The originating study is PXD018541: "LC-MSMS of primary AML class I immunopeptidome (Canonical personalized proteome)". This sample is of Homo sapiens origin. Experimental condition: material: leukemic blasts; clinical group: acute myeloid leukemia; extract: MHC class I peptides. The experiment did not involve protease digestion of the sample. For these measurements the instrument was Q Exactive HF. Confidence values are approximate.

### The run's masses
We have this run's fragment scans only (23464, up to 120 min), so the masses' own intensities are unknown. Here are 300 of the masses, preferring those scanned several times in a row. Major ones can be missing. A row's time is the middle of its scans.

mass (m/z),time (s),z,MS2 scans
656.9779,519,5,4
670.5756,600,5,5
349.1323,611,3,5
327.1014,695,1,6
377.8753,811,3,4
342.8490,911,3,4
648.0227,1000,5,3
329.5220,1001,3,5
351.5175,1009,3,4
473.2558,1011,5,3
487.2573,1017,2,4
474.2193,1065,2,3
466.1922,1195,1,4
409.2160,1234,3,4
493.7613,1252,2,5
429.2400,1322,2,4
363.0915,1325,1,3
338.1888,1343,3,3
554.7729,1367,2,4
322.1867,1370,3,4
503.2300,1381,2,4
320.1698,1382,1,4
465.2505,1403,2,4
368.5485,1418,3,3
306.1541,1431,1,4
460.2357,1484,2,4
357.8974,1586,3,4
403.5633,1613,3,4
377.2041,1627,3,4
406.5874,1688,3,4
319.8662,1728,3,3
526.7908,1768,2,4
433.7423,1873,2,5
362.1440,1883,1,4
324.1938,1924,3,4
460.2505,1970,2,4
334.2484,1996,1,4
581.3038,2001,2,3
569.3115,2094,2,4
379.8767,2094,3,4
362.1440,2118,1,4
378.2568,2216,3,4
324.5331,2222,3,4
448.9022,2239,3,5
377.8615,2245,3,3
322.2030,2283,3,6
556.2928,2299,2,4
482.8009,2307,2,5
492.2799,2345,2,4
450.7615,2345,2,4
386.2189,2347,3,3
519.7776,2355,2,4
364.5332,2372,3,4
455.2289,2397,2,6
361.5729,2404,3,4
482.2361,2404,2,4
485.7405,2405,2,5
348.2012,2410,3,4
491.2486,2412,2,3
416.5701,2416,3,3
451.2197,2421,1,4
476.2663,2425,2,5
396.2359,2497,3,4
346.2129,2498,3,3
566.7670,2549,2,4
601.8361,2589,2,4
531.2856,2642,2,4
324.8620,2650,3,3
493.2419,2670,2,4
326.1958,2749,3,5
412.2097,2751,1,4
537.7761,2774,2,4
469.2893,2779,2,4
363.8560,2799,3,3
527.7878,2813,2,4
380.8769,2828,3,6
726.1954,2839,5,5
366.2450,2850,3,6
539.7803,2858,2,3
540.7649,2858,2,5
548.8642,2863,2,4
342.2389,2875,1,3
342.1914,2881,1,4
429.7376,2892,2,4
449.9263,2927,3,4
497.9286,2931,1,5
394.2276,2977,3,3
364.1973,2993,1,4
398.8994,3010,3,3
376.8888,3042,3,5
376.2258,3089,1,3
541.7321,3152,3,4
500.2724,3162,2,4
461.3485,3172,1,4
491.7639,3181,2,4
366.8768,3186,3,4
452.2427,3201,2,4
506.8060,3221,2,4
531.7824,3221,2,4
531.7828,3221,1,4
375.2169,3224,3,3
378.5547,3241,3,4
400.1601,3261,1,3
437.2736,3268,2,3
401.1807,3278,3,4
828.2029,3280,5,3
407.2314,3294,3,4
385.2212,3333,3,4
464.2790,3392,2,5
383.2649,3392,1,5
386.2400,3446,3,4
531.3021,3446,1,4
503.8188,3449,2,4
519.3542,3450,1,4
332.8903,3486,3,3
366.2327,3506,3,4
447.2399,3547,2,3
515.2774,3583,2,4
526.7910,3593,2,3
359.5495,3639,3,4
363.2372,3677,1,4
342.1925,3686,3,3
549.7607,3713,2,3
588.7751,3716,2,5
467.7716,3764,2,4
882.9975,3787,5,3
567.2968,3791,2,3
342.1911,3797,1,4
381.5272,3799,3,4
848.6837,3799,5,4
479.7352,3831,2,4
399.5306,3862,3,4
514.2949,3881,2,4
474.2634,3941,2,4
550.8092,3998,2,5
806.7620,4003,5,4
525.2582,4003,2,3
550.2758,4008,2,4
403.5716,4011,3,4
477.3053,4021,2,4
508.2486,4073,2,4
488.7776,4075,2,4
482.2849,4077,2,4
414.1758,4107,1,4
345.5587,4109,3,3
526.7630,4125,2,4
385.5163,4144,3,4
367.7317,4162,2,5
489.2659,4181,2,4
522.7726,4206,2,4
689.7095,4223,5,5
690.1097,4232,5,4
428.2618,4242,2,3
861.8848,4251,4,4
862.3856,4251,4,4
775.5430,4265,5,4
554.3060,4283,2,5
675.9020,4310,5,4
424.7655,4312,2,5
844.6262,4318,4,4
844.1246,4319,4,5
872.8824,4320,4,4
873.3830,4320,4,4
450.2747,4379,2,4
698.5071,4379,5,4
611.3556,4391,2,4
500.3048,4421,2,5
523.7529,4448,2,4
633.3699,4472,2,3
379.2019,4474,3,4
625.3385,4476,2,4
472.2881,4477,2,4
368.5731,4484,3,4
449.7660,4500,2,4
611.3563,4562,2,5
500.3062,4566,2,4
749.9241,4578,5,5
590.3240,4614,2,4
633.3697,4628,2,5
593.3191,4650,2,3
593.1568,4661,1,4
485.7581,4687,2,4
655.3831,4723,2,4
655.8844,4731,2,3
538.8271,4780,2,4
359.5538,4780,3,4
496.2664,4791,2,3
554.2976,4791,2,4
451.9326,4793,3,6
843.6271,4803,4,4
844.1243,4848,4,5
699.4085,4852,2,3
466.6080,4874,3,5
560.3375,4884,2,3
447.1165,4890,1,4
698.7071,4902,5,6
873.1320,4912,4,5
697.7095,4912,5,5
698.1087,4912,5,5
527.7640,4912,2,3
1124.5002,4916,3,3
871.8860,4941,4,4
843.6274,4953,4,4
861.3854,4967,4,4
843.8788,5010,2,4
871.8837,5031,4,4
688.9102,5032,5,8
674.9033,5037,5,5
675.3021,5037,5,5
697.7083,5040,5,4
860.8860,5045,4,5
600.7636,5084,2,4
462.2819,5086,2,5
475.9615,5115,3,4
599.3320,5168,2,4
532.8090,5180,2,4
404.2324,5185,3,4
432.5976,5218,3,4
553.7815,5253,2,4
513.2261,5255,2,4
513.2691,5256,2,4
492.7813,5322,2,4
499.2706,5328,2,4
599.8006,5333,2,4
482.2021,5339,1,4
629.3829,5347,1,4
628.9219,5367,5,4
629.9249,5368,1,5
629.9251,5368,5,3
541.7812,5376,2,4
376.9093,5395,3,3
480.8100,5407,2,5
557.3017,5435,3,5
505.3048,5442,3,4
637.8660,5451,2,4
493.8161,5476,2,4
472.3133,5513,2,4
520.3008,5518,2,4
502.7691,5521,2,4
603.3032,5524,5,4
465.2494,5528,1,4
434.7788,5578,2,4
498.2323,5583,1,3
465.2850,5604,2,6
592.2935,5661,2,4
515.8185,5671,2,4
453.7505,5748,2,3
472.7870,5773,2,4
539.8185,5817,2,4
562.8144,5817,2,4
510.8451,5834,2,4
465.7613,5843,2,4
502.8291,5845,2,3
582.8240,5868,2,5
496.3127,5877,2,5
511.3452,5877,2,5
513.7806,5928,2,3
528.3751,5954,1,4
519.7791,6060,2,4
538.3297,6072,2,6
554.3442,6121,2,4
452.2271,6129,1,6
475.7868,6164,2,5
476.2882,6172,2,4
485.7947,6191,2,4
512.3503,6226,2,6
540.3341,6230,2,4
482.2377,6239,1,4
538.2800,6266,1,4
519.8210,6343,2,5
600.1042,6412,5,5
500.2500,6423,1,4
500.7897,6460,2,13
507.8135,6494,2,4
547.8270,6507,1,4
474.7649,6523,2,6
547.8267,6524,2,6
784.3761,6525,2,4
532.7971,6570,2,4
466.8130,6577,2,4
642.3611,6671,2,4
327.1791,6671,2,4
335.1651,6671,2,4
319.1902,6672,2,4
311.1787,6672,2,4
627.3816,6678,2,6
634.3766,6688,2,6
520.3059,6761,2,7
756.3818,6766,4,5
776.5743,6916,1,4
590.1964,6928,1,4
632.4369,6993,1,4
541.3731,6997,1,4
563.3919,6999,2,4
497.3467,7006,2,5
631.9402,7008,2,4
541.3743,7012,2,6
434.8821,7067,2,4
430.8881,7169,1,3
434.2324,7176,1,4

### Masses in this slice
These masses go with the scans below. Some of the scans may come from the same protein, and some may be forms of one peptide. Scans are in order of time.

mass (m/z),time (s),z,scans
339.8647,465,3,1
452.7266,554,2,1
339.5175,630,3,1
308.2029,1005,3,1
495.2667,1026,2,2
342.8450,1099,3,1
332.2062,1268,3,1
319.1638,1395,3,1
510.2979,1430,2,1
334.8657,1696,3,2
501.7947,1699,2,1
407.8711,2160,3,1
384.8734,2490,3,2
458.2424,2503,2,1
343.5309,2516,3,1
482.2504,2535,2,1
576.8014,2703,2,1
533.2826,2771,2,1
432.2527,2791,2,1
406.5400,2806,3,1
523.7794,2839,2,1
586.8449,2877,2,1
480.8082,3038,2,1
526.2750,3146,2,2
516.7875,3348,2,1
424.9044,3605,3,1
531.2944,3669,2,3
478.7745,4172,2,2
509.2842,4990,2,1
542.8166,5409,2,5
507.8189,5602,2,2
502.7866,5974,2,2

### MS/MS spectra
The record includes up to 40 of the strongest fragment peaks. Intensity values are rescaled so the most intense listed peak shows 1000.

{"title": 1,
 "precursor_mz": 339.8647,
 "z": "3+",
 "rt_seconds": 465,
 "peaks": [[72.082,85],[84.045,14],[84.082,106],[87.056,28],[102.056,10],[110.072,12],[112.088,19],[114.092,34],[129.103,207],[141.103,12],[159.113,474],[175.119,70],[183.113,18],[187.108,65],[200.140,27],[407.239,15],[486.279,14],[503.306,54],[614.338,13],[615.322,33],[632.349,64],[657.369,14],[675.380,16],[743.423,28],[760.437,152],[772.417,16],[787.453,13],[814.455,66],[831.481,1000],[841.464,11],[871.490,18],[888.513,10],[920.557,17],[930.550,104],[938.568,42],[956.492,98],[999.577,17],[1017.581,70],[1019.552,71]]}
First choice: SVAKETARR - 0.99
Labelled peaks:
175.119 y1
503.306 y4
632.349 y5
760.437 y6
831.481 y7
930.550 y8
187.108 b2
486.279 y4-NH3
614.338 y5-H2O
615.322 y5-NH3
743.423 y6-NH3
814.455 y7-NH3
407.239 y7-H2O^2
159.113 a2
1017.581 parent
200.140 internal-AK
72.082 imm(V)
84.045 imm(E-H2O)
84.082 imm(K-NH3)
102.056 imm(E)
112.088 imm(R-NH3)

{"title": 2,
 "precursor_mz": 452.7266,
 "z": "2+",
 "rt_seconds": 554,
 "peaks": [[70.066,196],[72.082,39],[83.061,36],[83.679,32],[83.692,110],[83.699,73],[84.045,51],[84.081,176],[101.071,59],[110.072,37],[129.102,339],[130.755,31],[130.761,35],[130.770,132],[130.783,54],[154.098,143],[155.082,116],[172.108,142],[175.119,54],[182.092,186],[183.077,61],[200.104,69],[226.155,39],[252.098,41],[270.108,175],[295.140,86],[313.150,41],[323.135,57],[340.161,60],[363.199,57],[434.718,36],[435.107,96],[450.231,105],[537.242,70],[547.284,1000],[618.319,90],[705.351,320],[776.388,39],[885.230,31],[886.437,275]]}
First choice: QASAPSTSR - 0.99
Labelled peaks:
175.119 y1
363.199 y3
450.231 y4
547.284 y5
618.319 y6
705.351 y7
776.388 y8
200.104 b2
182.092 b2-H2O
183.077 b2-NH3
270.108 b3-NH3
340.161 b4-H2O
101.071 a1
172.108 a2
70.066 imm(P)
84.045 imm(Q-NH3)

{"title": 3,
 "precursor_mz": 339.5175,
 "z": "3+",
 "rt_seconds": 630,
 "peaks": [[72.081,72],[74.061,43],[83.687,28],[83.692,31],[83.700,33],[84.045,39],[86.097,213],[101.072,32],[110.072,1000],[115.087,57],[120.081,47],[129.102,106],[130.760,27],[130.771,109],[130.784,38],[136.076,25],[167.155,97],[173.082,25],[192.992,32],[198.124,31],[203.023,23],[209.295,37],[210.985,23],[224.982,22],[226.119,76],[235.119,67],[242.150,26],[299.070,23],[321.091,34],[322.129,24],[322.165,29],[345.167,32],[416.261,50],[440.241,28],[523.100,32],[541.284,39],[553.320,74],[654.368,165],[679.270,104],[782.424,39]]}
First choice: HPQTHRQL - 0.99
Labelled peaks:
416.261 y3
553.320 y4
654.368 y5
782.424 y6
440.241 y7^2
235.119 b2
242.150 y2-H2O
345.167 b3-H2O
198.124 internal-PQ-CO
226.119 internal-PQ
74.061 imm(T)
84.045 imm(Q-NH3)
86.097 imm(L/I)
101.072 imm(Q)
110.072 imm(H)

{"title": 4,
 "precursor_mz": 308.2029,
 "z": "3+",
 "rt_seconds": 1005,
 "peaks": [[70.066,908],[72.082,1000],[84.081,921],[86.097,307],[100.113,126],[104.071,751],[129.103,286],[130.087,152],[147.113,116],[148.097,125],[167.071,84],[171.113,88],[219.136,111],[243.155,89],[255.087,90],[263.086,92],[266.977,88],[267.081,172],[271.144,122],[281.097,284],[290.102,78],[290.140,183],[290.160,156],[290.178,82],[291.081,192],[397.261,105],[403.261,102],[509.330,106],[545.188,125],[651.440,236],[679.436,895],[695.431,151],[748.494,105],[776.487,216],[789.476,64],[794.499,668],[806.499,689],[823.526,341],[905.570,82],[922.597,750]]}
First choice: VPRRLGPK - 0.80
Labelled peaks:
147.113 y1
823.526 y7
509.330 b4
679.436 b6
776.487 b7
129.103 y1-H2O
130.087 y1-NH3
806.499 y7-NH3
651.440 a6
748.494 a7
922.597 parent
171.113 internal-LG
70.066 imm(P)
72.082 imm(V)
84.081 imm(K-NH3)
86.097 imm(L/I)

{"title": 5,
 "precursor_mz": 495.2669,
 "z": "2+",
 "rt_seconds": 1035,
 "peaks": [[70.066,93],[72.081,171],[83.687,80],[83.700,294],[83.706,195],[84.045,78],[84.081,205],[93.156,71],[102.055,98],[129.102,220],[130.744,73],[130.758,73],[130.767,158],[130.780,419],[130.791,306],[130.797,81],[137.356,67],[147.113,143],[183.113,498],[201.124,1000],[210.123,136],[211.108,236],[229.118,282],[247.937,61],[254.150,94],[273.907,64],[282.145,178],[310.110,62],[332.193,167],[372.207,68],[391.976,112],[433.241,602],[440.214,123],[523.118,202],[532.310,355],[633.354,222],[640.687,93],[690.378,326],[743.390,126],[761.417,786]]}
First choice: EVAGTVTGQK - 0.99
Labelled peaks:
147.113 y1
332.193 y3
433.241 y4
532.310 y5
633.354 y6
690.378 y7
761.417 y8
229.118 b2
129.102 y1-H2O
372.207 y8-H2O^2
211.108 b2-H2O
282.145 b3-H2O
440.214 b5-H2O
102.055 a1
201.124 a2
72.081 imm(V)
84.045 imm(E-H2O)
84.081 imm(K-NH3)

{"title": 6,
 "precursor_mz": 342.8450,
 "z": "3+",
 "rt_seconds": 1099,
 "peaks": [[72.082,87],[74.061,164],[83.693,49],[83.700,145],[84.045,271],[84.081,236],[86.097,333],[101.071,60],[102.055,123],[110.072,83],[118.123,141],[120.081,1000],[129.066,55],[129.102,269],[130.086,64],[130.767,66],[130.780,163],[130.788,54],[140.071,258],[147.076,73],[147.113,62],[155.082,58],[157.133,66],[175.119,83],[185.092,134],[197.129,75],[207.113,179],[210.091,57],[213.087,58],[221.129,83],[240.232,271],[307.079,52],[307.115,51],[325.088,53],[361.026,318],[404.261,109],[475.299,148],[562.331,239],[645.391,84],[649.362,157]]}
First choice: ETFSSATKR - 0.99
Labelled peaks:
175.119 y1
404.261 y3
475.299 y4
562.331 y5
649.362 y6
213.087 b2-H2O
102.055 a1
74.061 imm(T)
84.045 imm(E-H2O)
84.081 imm(K-NH3)
120.081 imm(F)

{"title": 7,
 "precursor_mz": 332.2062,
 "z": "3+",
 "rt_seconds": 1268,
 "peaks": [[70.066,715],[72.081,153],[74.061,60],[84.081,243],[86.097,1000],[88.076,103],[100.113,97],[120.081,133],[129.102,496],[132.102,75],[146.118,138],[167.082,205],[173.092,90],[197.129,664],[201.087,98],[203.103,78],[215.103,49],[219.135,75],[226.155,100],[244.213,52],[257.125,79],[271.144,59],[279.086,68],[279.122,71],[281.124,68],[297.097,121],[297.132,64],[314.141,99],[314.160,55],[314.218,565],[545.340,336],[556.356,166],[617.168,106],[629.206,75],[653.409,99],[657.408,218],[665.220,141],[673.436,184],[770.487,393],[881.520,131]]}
First choice: no confident match

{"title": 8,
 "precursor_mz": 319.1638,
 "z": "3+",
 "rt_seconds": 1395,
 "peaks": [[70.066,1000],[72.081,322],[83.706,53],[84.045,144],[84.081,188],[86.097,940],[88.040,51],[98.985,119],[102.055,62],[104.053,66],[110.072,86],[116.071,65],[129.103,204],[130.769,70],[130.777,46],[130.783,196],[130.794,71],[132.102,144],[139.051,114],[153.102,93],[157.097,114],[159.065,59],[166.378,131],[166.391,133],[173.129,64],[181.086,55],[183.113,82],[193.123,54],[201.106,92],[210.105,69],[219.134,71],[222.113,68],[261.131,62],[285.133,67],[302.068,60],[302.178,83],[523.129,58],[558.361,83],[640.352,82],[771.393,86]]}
First choice: SPMQRHSI - 0.95
Labelled peaks:
132.102 y1
219.134 y2
640.352 y5
771.393 y6
157.097 a2
70.066 imm(P)
84.045 imm(Q-NH3)
86.097 imm(L/I)
104.053 imm(M)
110.072 imm(H)

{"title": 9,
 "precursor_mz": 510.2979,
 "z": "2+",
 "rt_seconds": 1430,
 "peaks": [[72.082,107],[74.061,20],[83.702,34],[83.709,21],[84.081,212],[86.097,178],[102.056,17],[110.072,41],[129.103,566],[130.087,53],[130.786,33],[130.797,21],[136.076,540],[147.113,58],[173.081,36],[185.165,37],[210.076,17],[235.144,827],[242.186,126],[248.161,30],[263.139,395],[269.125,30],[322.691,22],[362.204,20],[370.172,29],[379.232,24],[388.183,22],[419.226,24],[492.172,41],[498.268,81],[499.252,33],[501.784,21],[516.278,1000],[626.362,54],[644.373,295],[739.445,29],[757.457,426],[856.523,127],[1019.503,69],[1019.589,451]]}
First choice: YVIKPGNTK - 0.99
Labelled peaks:
147.113 y1
248.161 y2
362.204 y3
419.226 y4
516.278 y5
644.373 y6
322.691 y6^2
757.457 y7
379.232 y7^2
856.523 y8
263.139 b2
129.103 y1-H2O
130.087 y1-NH3
498.268 y5-H2O
499.252 y5-NH3
626.362 y6-H2O
739.445 y7-H2O
235.144 a2
501.784 parent-NH3^2
1019.589 parent
242.186 internal-IK
269.125 internal-PGN
370.172 internal-PGNT
72.082 imm(V)
74.061 imm(T)
84.081 imm(K-NH3)
86.097 imm(L/I)
136.076 imm(Y)

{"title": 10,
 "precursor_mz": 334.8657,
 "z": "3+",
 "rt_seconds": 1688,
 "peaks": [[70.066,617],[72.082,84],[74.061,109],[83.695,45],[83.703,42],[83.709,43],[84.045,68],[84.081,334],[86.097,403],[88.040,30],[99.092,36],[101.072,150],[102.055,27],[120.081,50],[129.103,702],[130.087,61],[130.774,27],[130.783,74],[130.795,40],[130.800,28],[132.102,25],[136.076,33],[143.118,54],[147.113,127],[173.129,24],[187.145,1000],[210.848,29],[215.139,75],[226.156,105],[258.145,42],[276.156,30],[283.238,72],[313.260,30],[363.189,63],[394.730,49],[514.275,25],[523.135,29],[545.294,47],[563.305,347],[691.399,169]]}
First choice: TIPKSLSEK - 0.99
Labelled peaks:
147.113 y1
74.061 y1^2
276.156 y2
363.189 y3
563.305 y5
691.399 y6
394.730 y7^2
215.139 b2
129.103 y1-H2O
130.087 y1-NH3
258.145 y2-H2O
545.294 y5-H2O
187.145 a2
226.156 internal-PK
70.066 imm(P)
84.045 imm(E-H2O)
84.081 imm(K-NH3)
86.097 imm(L/I)
102.055 imm(E)

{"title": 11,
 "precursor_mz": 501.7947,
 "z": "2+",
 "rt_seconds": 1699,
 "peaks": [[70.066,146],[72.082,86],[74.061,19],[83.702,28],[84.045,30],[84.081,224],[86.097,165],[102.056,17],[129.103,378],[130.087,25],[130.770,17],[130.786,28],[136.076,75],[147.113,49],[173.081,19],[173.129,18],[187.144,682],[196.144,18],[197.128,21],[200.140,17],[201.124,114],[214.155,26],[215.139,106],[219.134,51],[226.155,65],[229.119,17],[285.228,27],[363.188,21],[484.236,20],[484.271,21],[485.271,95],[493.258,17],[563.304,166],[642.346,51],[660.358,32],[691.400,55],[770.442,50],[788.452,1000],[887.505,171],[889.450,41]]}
The same neutral mass as scan 10, at another charge and at about the same time. The peaks in common include that scan's b2, y1, y3, y5 and y6.
First choice: TIPKSLSEK - 0.99
Labelled peaks:
147.113 y1
363.188 y3
563.304 y5
691.400 y6
788.452 y7
215.139 b2
129.103 y1-H2O
130.087 y1-NH3
770.442 y7-H2O
197.128 b2-H2O
74.061 a1
187.144 a2
173.129 internal-SL-CO
201.124 internal-SL
226.155 internal-PK
642.346 internal-PKSLSE
70.066 imm(P)
84.045 imm(E-H2O)
84.081 imm(K-NH3)
86.097 imm(L/I)
102.056 imm(E)

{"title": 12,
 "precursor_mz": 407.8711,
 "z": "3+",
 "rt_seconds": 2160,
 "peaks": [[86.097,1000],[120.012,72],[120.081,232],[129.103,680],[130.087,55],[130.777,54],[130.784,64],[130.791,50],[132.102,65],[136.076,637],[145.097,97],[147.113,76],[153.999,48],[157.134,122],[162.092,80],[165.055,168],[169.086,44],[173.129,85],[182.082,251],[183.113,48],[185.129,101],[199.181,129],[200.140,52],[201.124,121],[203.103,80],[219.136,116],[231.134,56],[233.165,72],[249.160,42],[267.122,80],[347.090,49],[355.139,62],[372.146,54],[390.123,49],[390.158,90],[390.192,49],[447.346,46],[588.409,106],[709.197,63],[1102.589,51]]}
First choice: no reliable match

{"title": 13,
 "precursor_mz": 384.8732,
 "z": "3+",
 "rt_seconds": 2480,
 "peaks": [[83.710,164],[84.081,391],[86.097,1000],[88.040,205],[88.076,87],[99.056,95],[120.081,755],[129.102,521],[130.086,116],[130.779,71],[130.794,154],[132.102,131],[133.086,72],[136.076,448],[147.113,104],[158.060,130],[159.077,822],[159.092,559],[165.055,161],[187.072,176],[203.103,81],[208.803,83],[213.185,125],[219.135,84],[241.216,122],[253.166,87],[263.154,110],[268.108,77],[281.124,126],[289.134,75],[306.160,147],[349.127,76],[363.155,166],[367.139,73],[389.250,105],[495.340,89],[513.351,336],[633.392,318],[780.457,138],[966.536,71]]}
First choice: DAWFTEKKK - 0.99
Labelled peaks:
147.113 y1
633.392 y5
780.457 y6
966.536 y7
187.072 b2
129.102 y1-H2O
130.086 y1-NH3
88.040 a1
159.077 a2
84.081 imm(K-NH3)
120.081 imm(F)
159.092 imm(W)

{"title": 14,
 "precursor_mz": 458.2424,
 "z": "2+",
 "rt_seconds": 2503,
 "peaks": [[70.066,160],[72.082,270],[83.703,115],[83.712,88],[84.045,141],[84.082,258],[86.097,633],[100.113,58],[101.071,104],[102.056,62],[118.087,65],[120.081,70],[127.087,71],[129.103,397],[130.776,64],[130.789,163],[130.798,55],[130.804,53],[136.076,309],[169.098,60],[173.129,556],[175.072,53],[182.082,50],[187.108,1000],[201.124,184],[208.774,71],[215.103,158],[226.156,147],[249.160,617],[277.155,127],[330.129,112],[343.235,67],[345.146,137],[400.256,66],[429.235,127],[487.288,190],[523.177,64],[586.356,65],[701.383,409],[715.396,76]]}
First choice: DVDVSGPKV - 0.99
Labelled peaks:
118.087 y1
343.235 y3
400.256 y4
487.288 y5
586.356 y6
701.383 y7
215.103 b2
330.129 b3
187.108 a2
70.066 imm(P)
72.082 imm(V)
84.082 imm(K-NH3)

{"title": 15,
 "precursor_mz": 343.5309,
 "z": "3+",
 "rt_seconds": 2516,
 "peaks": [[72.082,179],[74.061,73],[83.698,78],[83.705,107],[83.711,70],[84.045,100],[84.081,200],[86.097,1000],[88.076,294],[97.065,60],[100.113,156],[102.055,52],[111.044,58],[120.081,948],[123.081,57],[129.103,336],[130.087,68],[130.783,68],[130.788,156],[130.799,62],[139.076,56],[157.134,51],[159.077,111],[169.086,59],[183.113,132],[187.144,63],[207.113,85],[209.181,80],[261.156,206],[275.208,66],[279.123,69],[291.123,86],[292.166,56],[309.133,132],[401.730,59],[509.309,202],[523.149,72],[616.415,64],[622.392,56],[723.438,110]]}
First choice: FSATLAYKK - 0.99
Labelled peaks:
74.061 y1^2
275.208 y2
509.309 y4
622.392 y5
723.438 y6
129.103 y1-H2O
130.087 y1-NH3
207.113 a2
159.077 internal-SA
292.166 internal-YK
84.081 imm(K-NH3)
86.097 imm(L/I)
120.081 imm(F)

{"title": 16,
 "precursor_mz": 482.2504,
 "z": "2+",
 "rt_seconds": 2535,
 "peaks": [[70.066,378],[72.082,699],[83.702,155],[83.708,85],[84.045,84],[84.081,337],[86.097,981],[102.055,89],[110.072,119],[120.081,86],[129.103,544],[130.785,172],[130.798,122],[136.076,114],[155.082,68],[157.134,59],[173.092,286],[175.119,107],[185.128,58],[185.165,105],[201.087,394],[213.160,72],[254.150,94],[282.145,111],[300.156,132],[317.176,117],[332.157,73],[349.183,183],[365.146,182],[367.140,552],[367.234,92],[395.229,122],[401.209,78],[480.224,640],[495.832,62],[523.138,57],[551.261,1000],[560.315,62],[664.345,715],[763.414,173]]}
First choice: EAVLAMSSR - 0.99
Labelled peaks:
175.119 y1
349.183 y3
480.224 y4
551.261 y5
664.345 y6
763.414 y7
201.087 b2
300.156 b3
332.157 y3-NH3
282.145 b3-H2O
395.229 b4-H2O
102.055 a1
173.092 a2
157.134 internal-LA-CO
185.128 internal-LA
185.165 internal-VL-CO
213.160 internal-VL
72.082 imm(V)
84.045 imm(E-H2O)
86.097 imm(L/I)

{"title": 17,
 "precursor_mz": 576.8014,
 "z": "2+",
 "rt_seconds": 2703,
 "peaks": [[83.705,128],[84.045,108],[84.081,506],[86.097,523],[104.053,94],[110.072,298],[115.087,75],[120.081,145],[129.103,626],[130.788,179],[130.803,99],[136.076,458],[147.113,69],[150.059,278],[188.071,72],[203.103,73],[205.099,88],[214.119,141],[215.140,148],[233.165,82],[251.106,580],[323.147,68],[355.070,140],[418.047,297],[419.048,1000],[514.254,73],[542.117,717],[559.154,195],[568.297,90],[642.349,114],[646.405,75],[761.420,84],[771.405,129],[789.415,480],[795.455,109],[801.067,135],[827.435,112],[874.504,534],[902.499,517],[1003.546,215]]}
First choice: YGHRKFITM - 0.99
Labelled peaks:
150.059 y1
251.106 y2
795.455 y6
514.254 b4
642.349 b5
789.415 b6
902.499 b7
1003.546 b8
771.405 b6-H2O
761.420 a6
874.504 a7
568.297 parent-NH3^2
215.140 internal-IT
84.081 imm(K-NH3)
86.097 imm(L/I)
104.053 imm(M)
110.072 imm(H)
120.081 imm(F)
136.076 imm(Y)

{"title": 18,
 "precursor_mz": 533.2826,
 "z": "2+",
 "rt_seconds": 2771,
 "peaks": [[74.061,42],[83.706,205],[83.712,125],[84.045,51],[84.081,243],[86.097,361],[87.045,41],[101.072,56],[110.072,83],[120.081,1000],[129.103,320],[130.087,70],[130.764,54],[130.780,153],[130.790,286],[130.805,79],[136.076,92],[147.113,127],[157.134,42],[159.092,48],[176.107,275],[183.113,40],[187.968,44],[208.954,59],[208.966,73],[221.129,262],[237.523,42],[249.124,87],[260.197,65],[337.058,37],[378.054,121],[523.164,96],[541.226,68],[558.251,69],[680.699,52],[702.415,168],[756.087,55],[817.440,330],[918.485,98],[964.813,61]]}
First choice: FTDQSNLIK - 0.99
Labelled peaks:
147.113 y1
260.197 y2
702.415 y6
817.440 y7
918.485 y8
249.124 b2
129.103 y1-H2O
130.087 y1-NH3
221.129 a2
74.061 imm(T)
84.045 imm(Q-NH3)
84.081 imm(K-NH3)
86.097 imm(L/I)
101.072 imm(Q)
120.081 imm(F)

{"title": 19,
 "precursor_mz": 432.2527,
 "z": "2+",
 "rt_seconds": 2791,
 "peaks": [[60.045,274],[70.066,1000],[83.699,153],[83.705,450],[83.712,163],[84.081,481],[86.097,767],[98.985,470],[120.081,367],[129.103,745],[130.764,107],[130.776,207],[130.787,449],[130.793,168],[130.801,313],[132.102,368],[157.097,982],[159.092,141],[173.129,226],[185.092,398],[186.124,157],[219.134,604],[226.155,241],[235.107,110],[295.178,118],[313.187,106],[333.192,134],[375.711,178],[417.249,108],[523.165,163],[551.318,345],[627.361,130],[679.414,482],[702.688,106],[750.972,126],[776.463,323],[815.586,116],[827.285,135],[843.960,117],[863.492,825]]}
First choice: SPKGKFSL - 0.90
Labelled peaks:
132.102 y1
219.134 y2
551.318 y5
679.414 y6
776.463 y7
185.092 b2
313.187 b3
295.178 b3-H2O
627.361 b6-H2O
60.045 a1
157.097 a2
186.124 internal-KG
226.155 internal-PK
235.107 internal-FS
333.192 internal-GKF
70.066 imm(P)
84.081 imm(K-NH3)
86.097 imm(L/I)
120.081 imm(F)

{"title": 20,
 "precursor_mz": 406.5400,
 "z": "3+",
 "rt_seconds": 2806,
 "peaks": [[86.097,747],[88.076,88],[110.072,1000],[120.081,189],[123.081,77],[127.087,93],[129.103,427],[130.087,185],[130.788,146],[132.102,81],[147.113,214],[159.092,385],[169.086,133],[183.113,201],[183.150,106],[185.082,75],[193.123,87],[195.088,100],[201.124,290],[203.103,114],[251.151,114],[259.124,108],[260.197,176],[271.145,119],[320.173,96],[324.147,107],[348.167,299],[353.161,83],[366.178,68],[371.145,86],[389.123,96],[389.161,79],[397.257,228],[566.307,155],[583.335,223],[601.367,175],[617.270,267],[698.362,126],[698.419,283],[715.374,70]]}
First choice: EVHGPDWHLK - 0.99
Labelled peaks:
147.113 y1
260.197 y2
397.257 y3
583.335 y4
698.362 y5
366.178 b3
129.103 y1-H2O
130.087 y1-NH3
566.307 y4-NH3
348.167 b3-H2O
617.270 b6-H2O
201.124 a2
195.088 internal-HG
251.151 internal-HL
324.147 internal-WH
86.097 imm(L/I)
110.072 imm(H)
159.092 imm(W)

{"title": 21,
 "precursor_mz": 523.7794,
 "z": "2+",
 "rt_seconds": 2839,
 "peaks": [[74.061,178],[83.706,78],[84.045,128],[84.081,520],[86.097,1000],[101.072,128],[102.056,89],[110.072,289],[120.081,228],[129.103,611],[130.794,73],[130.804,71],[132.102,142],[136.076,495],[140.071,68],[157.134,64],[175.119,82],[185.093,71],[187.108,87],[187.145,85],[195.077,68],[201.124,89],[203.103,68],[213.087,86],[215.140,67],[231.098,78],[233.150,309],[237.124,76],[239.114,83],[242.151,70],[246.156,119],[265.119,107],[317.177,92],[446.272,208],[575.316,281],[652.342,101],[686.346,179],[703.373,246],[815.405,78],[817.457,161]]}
First choice: ETLQESLAR - 0.99
Labelled peaks:
175.119 y1
246.156 y2
446.272 y4
575.316 y5
703.373 y6
231.098 b2
686.346 y6-NH3
213.087 b2-H2O
102.056 a1
203.103 a2
74.061 imm(T)
84.045 imm(E-H2O)
86.097 imm(L/I)
101.072 imm(Q)

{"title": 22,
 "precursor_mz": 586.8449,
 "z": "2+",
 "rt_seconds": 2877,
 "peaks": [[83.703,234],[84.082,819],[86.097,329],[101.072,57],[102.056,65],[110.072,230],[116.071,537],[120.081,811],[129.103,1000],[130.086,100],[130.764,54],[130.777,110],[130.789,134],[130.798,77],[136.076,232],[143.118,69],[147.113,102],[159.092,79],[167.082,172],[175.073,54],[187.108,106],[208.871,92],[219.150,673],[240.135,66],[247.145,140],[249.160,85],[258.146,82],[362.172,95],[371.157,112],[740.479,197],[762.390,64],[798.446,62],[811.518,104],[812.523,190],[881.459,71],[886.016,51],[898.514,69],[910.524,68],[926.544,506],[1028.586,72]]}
First choice: FVDAPRLVQK - 0.99
Labelled peaks:
147.113 y1
740.479 y6
811.518 y7
926.544 y8
247.145 b2
362.172 b3
898.514 b8
129.103 y1-H2O
130.086 y1-NH3
258.146 y2-NH3
219.150 a2
84.082 imm(K-NH3)
86.097 imm(L/I)
101.072 imm(Q)
120.081 imm(F)

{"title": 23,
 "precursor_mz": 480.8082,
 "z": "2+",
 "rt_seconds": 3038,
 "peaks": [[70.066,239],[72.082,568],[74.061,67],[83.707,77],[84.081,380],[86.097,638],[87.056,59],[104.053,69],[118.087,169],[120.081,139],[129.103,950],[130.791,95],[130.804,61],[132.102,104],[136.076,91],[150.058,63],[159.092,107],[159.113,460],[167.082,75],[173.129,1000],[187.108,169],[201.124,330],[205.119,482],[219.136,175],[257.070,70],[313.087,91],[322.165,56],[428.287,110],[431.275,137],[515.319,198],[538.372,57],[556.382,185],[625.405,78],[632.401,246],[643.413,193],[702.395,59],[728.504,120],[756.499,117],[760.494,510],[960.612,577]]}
First choice: SLKSKVLSV - 0.99
Labelled peaks:
118.087 y1
205.119 y2
632.401 y6
760.494 y7
201.124 b2
643.413 b6
756.499 b7
187.108 y2-H2O
428.287 y8-H2O^2
625.405 b6-H2O
173.129 a2
728.504 a7
960.612 parent
72.082 imm(V)
84.081 imm(K-NH3)
86.097 imm(L/I)

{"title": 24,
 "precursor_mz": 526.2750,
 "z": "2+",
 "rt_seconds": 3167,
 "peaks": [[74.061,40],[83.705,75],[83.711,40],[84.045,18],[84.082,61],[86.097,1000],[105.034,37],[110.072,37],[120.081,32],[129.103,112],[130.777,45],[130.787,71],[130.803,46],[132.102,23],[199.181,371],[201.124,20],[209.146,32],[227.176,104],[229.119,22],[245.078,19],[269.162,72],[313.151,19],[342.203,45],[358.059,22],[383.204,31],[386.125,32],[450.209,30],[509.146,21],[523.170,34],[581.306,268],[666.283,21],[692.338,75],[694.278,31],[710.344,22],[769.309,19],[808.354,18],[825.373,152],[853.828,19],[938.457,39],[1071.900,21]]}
First choice: LLDEPTNHL - 0.65; or ILDEPTNHL - 0.35
Leucine and isoleucine cannot be told apart here.
Labelled peaks, taking the likeliest candidate:
132.102 y1
269.162 y2
383.204 y3
581.306 y5
710.344 y6
825.373 y7
938.457 y8
227.176 b2
342.203 b3
692.338 y6-H2O
808.354 y7-NH3
199.181 a2
201.124 internal-LD-CO
229.119 internal-LD
245.078 internal-DE
313.151 internal-PTN
450.209 internal-PTNH
74.061 imm(T)
84.045 imm(E-H2O)
86.097 imm(L/I)
110.072 imm(H)

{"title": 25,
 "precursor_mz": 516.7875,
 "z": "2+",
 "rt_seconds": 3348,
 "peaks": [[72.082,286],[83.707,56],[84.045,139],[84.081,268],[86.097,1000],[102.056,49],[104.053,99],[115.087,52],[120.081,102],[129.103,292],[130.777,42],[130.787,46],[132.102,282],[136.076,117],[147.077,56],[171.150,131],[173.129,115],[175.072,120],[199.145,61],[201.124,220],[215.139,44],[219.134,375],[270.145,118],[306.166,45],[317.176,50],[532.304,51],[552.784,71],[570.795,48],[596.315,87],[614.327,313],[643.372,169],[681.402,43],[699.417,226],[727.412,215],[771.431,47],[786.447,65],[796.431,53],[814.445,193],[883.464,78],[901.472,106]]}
First choice: ELRSQISSL - 0.99
Labelled peaks:
132.102 y1
219.134 y2
306.166 y3
614.327 b5
727.412 b6
814.445 b7
901.472 b8
201.124 y2-H2O
596.315 b5-H2O
796.431 b7-H2O
883.464 b8-H2O
102.056 a1
215.139 a2
699.417 a6
786.447 a7
147.077 internal-SS-CO
175.072 internal-SS
84.045 imm(E-H2O)
86.097 imm(L/I)

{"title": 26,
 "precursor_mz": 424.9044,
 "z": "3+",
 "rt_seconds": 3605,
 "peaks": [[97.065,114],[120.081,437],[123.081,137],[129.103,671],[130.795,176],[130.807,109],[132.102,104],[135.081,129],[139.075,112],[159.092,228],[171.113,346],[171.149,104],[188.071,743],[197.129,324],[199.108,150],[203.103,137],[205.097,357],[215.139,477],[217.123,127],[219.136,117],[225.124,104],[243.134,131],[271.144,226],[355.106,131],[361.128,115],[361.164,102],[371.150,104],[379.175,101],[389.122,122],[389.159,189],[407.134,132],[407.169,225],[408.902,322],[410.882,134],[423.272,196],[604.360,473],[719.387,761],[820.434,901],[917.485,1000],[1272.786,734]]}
First choice: ELLPTDGMIRK - 0.99
Labelled peaks:
604.360 y5
719.387 y6
820.434 y7
917.485 y8
243.134 b2
129.103 y1-H2O
225.124 b2-H2O
215.139 a2

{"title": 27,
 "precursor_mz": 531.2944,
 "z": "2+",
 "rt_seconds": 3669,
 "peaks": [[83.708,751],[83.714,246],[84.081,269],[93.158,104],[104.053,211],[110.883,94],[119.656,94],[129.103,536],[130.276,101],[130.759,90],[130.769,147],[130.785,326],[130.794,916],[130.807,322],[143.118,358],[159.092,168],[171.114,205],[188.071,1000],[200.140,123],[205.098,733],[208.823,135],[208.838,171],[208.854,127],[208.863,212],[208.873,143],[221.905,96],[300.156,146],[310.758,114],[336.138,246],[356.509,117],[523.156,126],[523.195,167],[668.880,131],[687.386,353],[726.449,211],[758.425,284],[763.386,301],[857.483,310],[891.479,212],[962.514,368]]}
First choice: VAKKLGEMW - 0.99
Labelled peaks:
205.098 y1
336.138 y2
763.386 y6
891.479 y7
962.514 y8
171.114 b2
726.449 b7
857.483 b8
143.118 a2
300.156 internal-LGE
84.081 imm(K-NH3)
104.053 imm(M)
159.092 imm(W)

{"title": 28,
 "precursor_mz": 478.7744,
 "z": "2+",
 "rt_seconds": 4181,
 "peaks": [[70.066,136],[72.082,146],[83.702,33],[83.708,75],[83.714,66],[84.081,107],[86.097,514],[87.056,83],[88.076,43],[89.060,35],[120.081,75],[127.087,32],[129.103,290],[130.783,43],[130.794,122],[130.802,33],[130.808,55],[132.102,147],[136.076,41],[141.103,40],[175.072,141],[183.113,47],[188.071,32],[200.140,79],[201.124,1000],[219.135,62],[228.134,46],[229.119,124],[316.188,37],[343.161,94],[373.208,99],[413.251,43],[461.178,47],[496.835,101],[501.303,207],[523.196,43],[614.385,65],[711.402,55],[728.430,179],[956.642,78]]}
First choice: DLNLKGPSL - 0.99
Labelled peaks:
132.102 y1
219.135 y2
316.188 y3
373.208 y4
501.303 y5
614.385 y6
728.430 y7
229.119 b2
343.161 b3
711.402 y7-NH3
201.124 a2
200.140 internal-LN-CO
228.134 internal-LN
413.251 internal-NLKG
70.066 imm(P)
84.081 imm(K-NH3)
86.097 imm(L/I)
87.056 imm(N)

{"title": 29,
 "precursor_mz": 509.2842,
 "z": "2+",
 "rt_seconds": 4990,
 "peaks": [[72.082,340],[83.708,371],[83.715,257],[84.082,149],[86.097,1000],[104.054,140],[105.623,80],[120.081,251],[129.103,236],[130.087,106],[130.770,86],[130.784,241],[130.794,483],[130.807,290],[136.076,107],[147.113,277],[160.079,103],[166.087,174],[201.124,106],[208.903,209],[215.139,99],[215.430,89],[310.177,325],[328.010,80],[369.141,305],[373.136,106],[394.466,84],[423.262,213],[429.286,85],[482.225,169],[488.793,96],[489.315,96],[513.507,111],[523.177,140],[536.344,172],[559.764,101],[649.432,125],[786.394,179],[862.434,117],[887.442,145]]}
First choice: (pyro)-QAADILLYK - 0.99
Labelled peaks:
147.113 y1
310.177 y2
423.262 y3
536.344 y4
649.432 y5
369.141 b4
482.225 b5
129.103 y1-H2O
130.087 y1-NH3
84.082 imm(K-NH3)
86.097 imm(L/I)
136.076 imm(Y)

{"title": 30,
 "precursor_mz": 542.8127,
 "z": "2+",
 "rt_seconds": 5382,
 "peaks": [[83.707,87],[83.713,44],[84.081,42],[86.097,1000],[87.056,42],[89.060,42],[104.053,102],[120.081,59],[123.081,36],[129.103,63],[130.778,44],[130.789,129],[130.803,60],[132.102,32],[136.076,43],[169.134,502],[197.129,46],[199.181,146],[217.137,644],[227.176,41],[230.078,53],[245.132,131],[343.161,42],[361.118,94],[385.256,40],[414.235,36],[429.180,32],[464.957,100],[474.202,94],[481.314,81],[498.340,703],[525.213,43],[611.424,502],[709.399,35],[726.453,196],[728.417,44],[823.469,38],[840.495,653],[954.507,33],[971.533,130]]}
First choice: IMNDIPIRL - 0.99
Labelled peaks:
132.102 y1
498.340 y4
611.424 y5
726.453 y6
840.495 y7
971.533 y8
245.132 b2
474.202 b4
481.314 y4-NH3
823.469 y7-NH3
954.507 y8-NH3
217.137 a2
230.078 internal-ND
343.161 internal-NDI
361.118 internal-MND
86.097 imm(L/I)
87.056 imm(N)
104.053 imm(M)

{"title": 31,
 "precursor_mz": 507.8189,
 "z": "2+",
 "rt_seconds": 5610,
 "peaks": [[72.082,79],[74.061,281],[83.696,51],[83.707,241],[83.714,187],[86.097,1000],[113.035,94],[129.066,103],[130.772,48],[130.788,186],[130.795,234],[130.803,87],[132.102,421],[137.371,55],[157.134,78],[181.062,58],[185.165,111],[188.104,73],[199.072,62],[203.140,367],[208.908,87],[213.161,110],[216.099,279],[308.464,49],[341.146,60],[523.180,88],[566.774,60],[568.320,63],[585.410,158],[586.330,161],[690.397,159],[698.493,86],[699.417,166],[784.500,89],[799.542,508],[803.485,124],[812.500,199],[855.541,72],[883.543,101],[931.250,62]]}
First choice: TNTLRILAL - 0.99
Labelled peaks:
132.102 y1
203.140 y2
585.410 y5
698.493 y6
799.542 y7
216.099 b2
586.330 b5
699.417 b6
812.500 b7
883.543 b8
199.072 b2-NH3
568.320 b5-H2O
74.061 a1
188.104 a2
855.541 a8
86.097 imm(L/I)

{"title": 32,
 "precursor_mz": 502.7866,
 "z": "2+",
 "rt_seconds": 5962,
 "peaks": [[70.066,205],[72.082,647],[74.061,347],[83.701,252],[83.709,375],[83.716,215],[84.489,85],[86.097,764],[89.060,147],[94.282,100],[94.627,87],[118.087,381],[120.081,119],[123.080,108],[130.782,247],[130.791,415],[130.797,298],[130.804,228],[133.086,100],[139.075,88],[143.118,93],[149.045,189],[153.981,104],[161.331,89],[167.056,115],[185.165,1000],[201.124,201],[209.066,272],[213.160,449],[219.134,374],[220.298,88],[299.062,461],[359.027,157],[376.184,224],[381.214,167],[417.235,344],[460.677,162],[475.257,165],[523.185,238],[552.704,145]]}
First choice: VIFDLPTTV - 0.99
Labelled peaks:
118.087 y1
219.134 y2
417.235 y4
213.160 b2
475.257 b4
201.124 y2-H2O
185.165 a2
376.184 internal-IFD
70.066 imm(P)
72.082 imm(V)
74.061 imm(T)
86.097 imm(L/I)
120.081 imm(F)

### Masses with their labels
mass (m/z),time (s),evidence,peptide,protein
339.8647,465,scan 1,SVAKETARR,SNAPIN
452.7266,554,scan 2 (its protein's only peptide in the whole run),QASAPSTSR,WTAP (rests on one peptide)
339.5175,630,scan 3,HPQTHRQL,DOCK2
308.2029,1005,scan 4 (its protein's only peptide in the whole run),VPRRLGPK (uncertain),"RPS6, if the peptide is right (rests on one peptide)"
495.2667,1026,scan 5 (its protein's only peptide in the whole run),EVAGTVTGQK,METTL3 (rests on one peptide)
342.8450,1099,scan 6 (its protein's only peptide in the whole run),ETFSSATKR,XXYLT1 (rests on one peptide)
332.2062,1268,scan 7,no label,-
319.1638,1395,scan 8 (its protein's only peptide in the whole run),SPMQRHSI,SPECC1L (rests on one peptide)
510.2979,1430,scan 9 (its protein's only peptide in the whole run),YVIKPGNTK,FBXO46 (rests on one peptide)
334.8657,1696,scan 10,TIPKSLSEK,ABHD2
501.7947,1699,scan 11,TIPKSLSEK,ABHD2
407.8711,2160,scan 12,no label,-
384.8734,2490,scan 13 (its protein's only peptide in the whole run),DAWFTEKKK,ZHX1 (rests on one peptide)
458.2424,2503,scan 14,DVDVSGPKV,AHNAK
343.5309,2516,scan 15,FSATLAYKK,DOCK2
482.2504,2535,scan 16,EAVLAMSSR,SF3B3
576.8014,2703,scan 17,YGHRKFITM,ABHD2
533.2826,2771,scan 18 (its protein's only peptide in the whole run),FTDQSNLIK,ZNF41 (rests on one peptide)
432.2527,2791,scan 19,SPKGKFSL,AHNAK
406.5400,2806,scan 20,EVHGPDWHLK,AHNAK
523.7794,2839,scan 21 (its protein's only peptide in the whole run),ETLQESLAR,FANCF (rests on one peptide)
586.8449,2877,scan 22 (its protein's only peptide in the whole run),FVDAPRLVQK,SACM1L (rests on one peptide)
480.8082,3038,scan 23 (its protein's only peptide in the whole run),SLKSKVLSV,NAA30 (rests on one peptide)
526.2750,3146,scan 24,LLDEPTNHL (I or L uncertain),ABCF2 (or a close relative)
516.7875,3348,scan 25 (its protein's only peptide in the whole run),ELRSQISSL,MACO1 (rests on one peptide)
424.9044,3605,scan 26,ELLPTDGMIRK,ABCF2
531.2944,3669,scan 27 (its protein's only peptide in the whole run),VAKKLGEMW,HMGB1 (or a close relative) (rests on one peptide)
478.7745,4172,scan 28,DLNLKGPSL,AHNAK
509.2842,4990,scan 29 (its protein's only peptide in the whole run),(pyro)-QAADILLYK,WARS2 (rests on one peptide)
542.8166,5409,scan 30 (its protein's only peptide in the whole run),IMNDIPIRL,PCIF1 (rests on one peptide)
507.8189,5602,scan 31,TNTLRILAL,SF3B3
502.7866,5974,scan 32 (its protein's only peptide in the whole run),VIFDLPTTV,KATNIP (rests on one peptide)

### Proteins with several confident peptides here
- Scans 3 and 15: 2 peptides of Dedicator of cytokinesis protein 2 (DOCK2, Q92608). These scans cover residues 704-712 and 1269-1276 of its 1830 residues.
- Scans 10, 11 and 17: 2 peptides of Monoacylglycerol lipase ABHD2 (ABHD2, P08910). These scans cover residues 95-103 and 354-362 of its 425 residues.
- Scans 14, 19, 20 and 28: 4 peptides of Neuroblast differentiation-associated protein AHNAK (AHNAK, Q09666). These scans cover residues 1500-1509, 2271-2279, 5303-5311 and 5763-5770 of its 5890 residues.
- Scans 16 and 31: 2 peptides of Splicing factor 3B subunit 3 (SF3B3, Q15393). These scans cover residues 710-718 and 759-767 of its 1217 residues.
- Scans 24 and 26: 2 peptides of ATP-binding cassette sub-family F member 2 (ABCF2, Q9UG63). These scans cover residues 251-259 and 446-456 of its 623 residues. 1 of the peptides could also come from a close relative.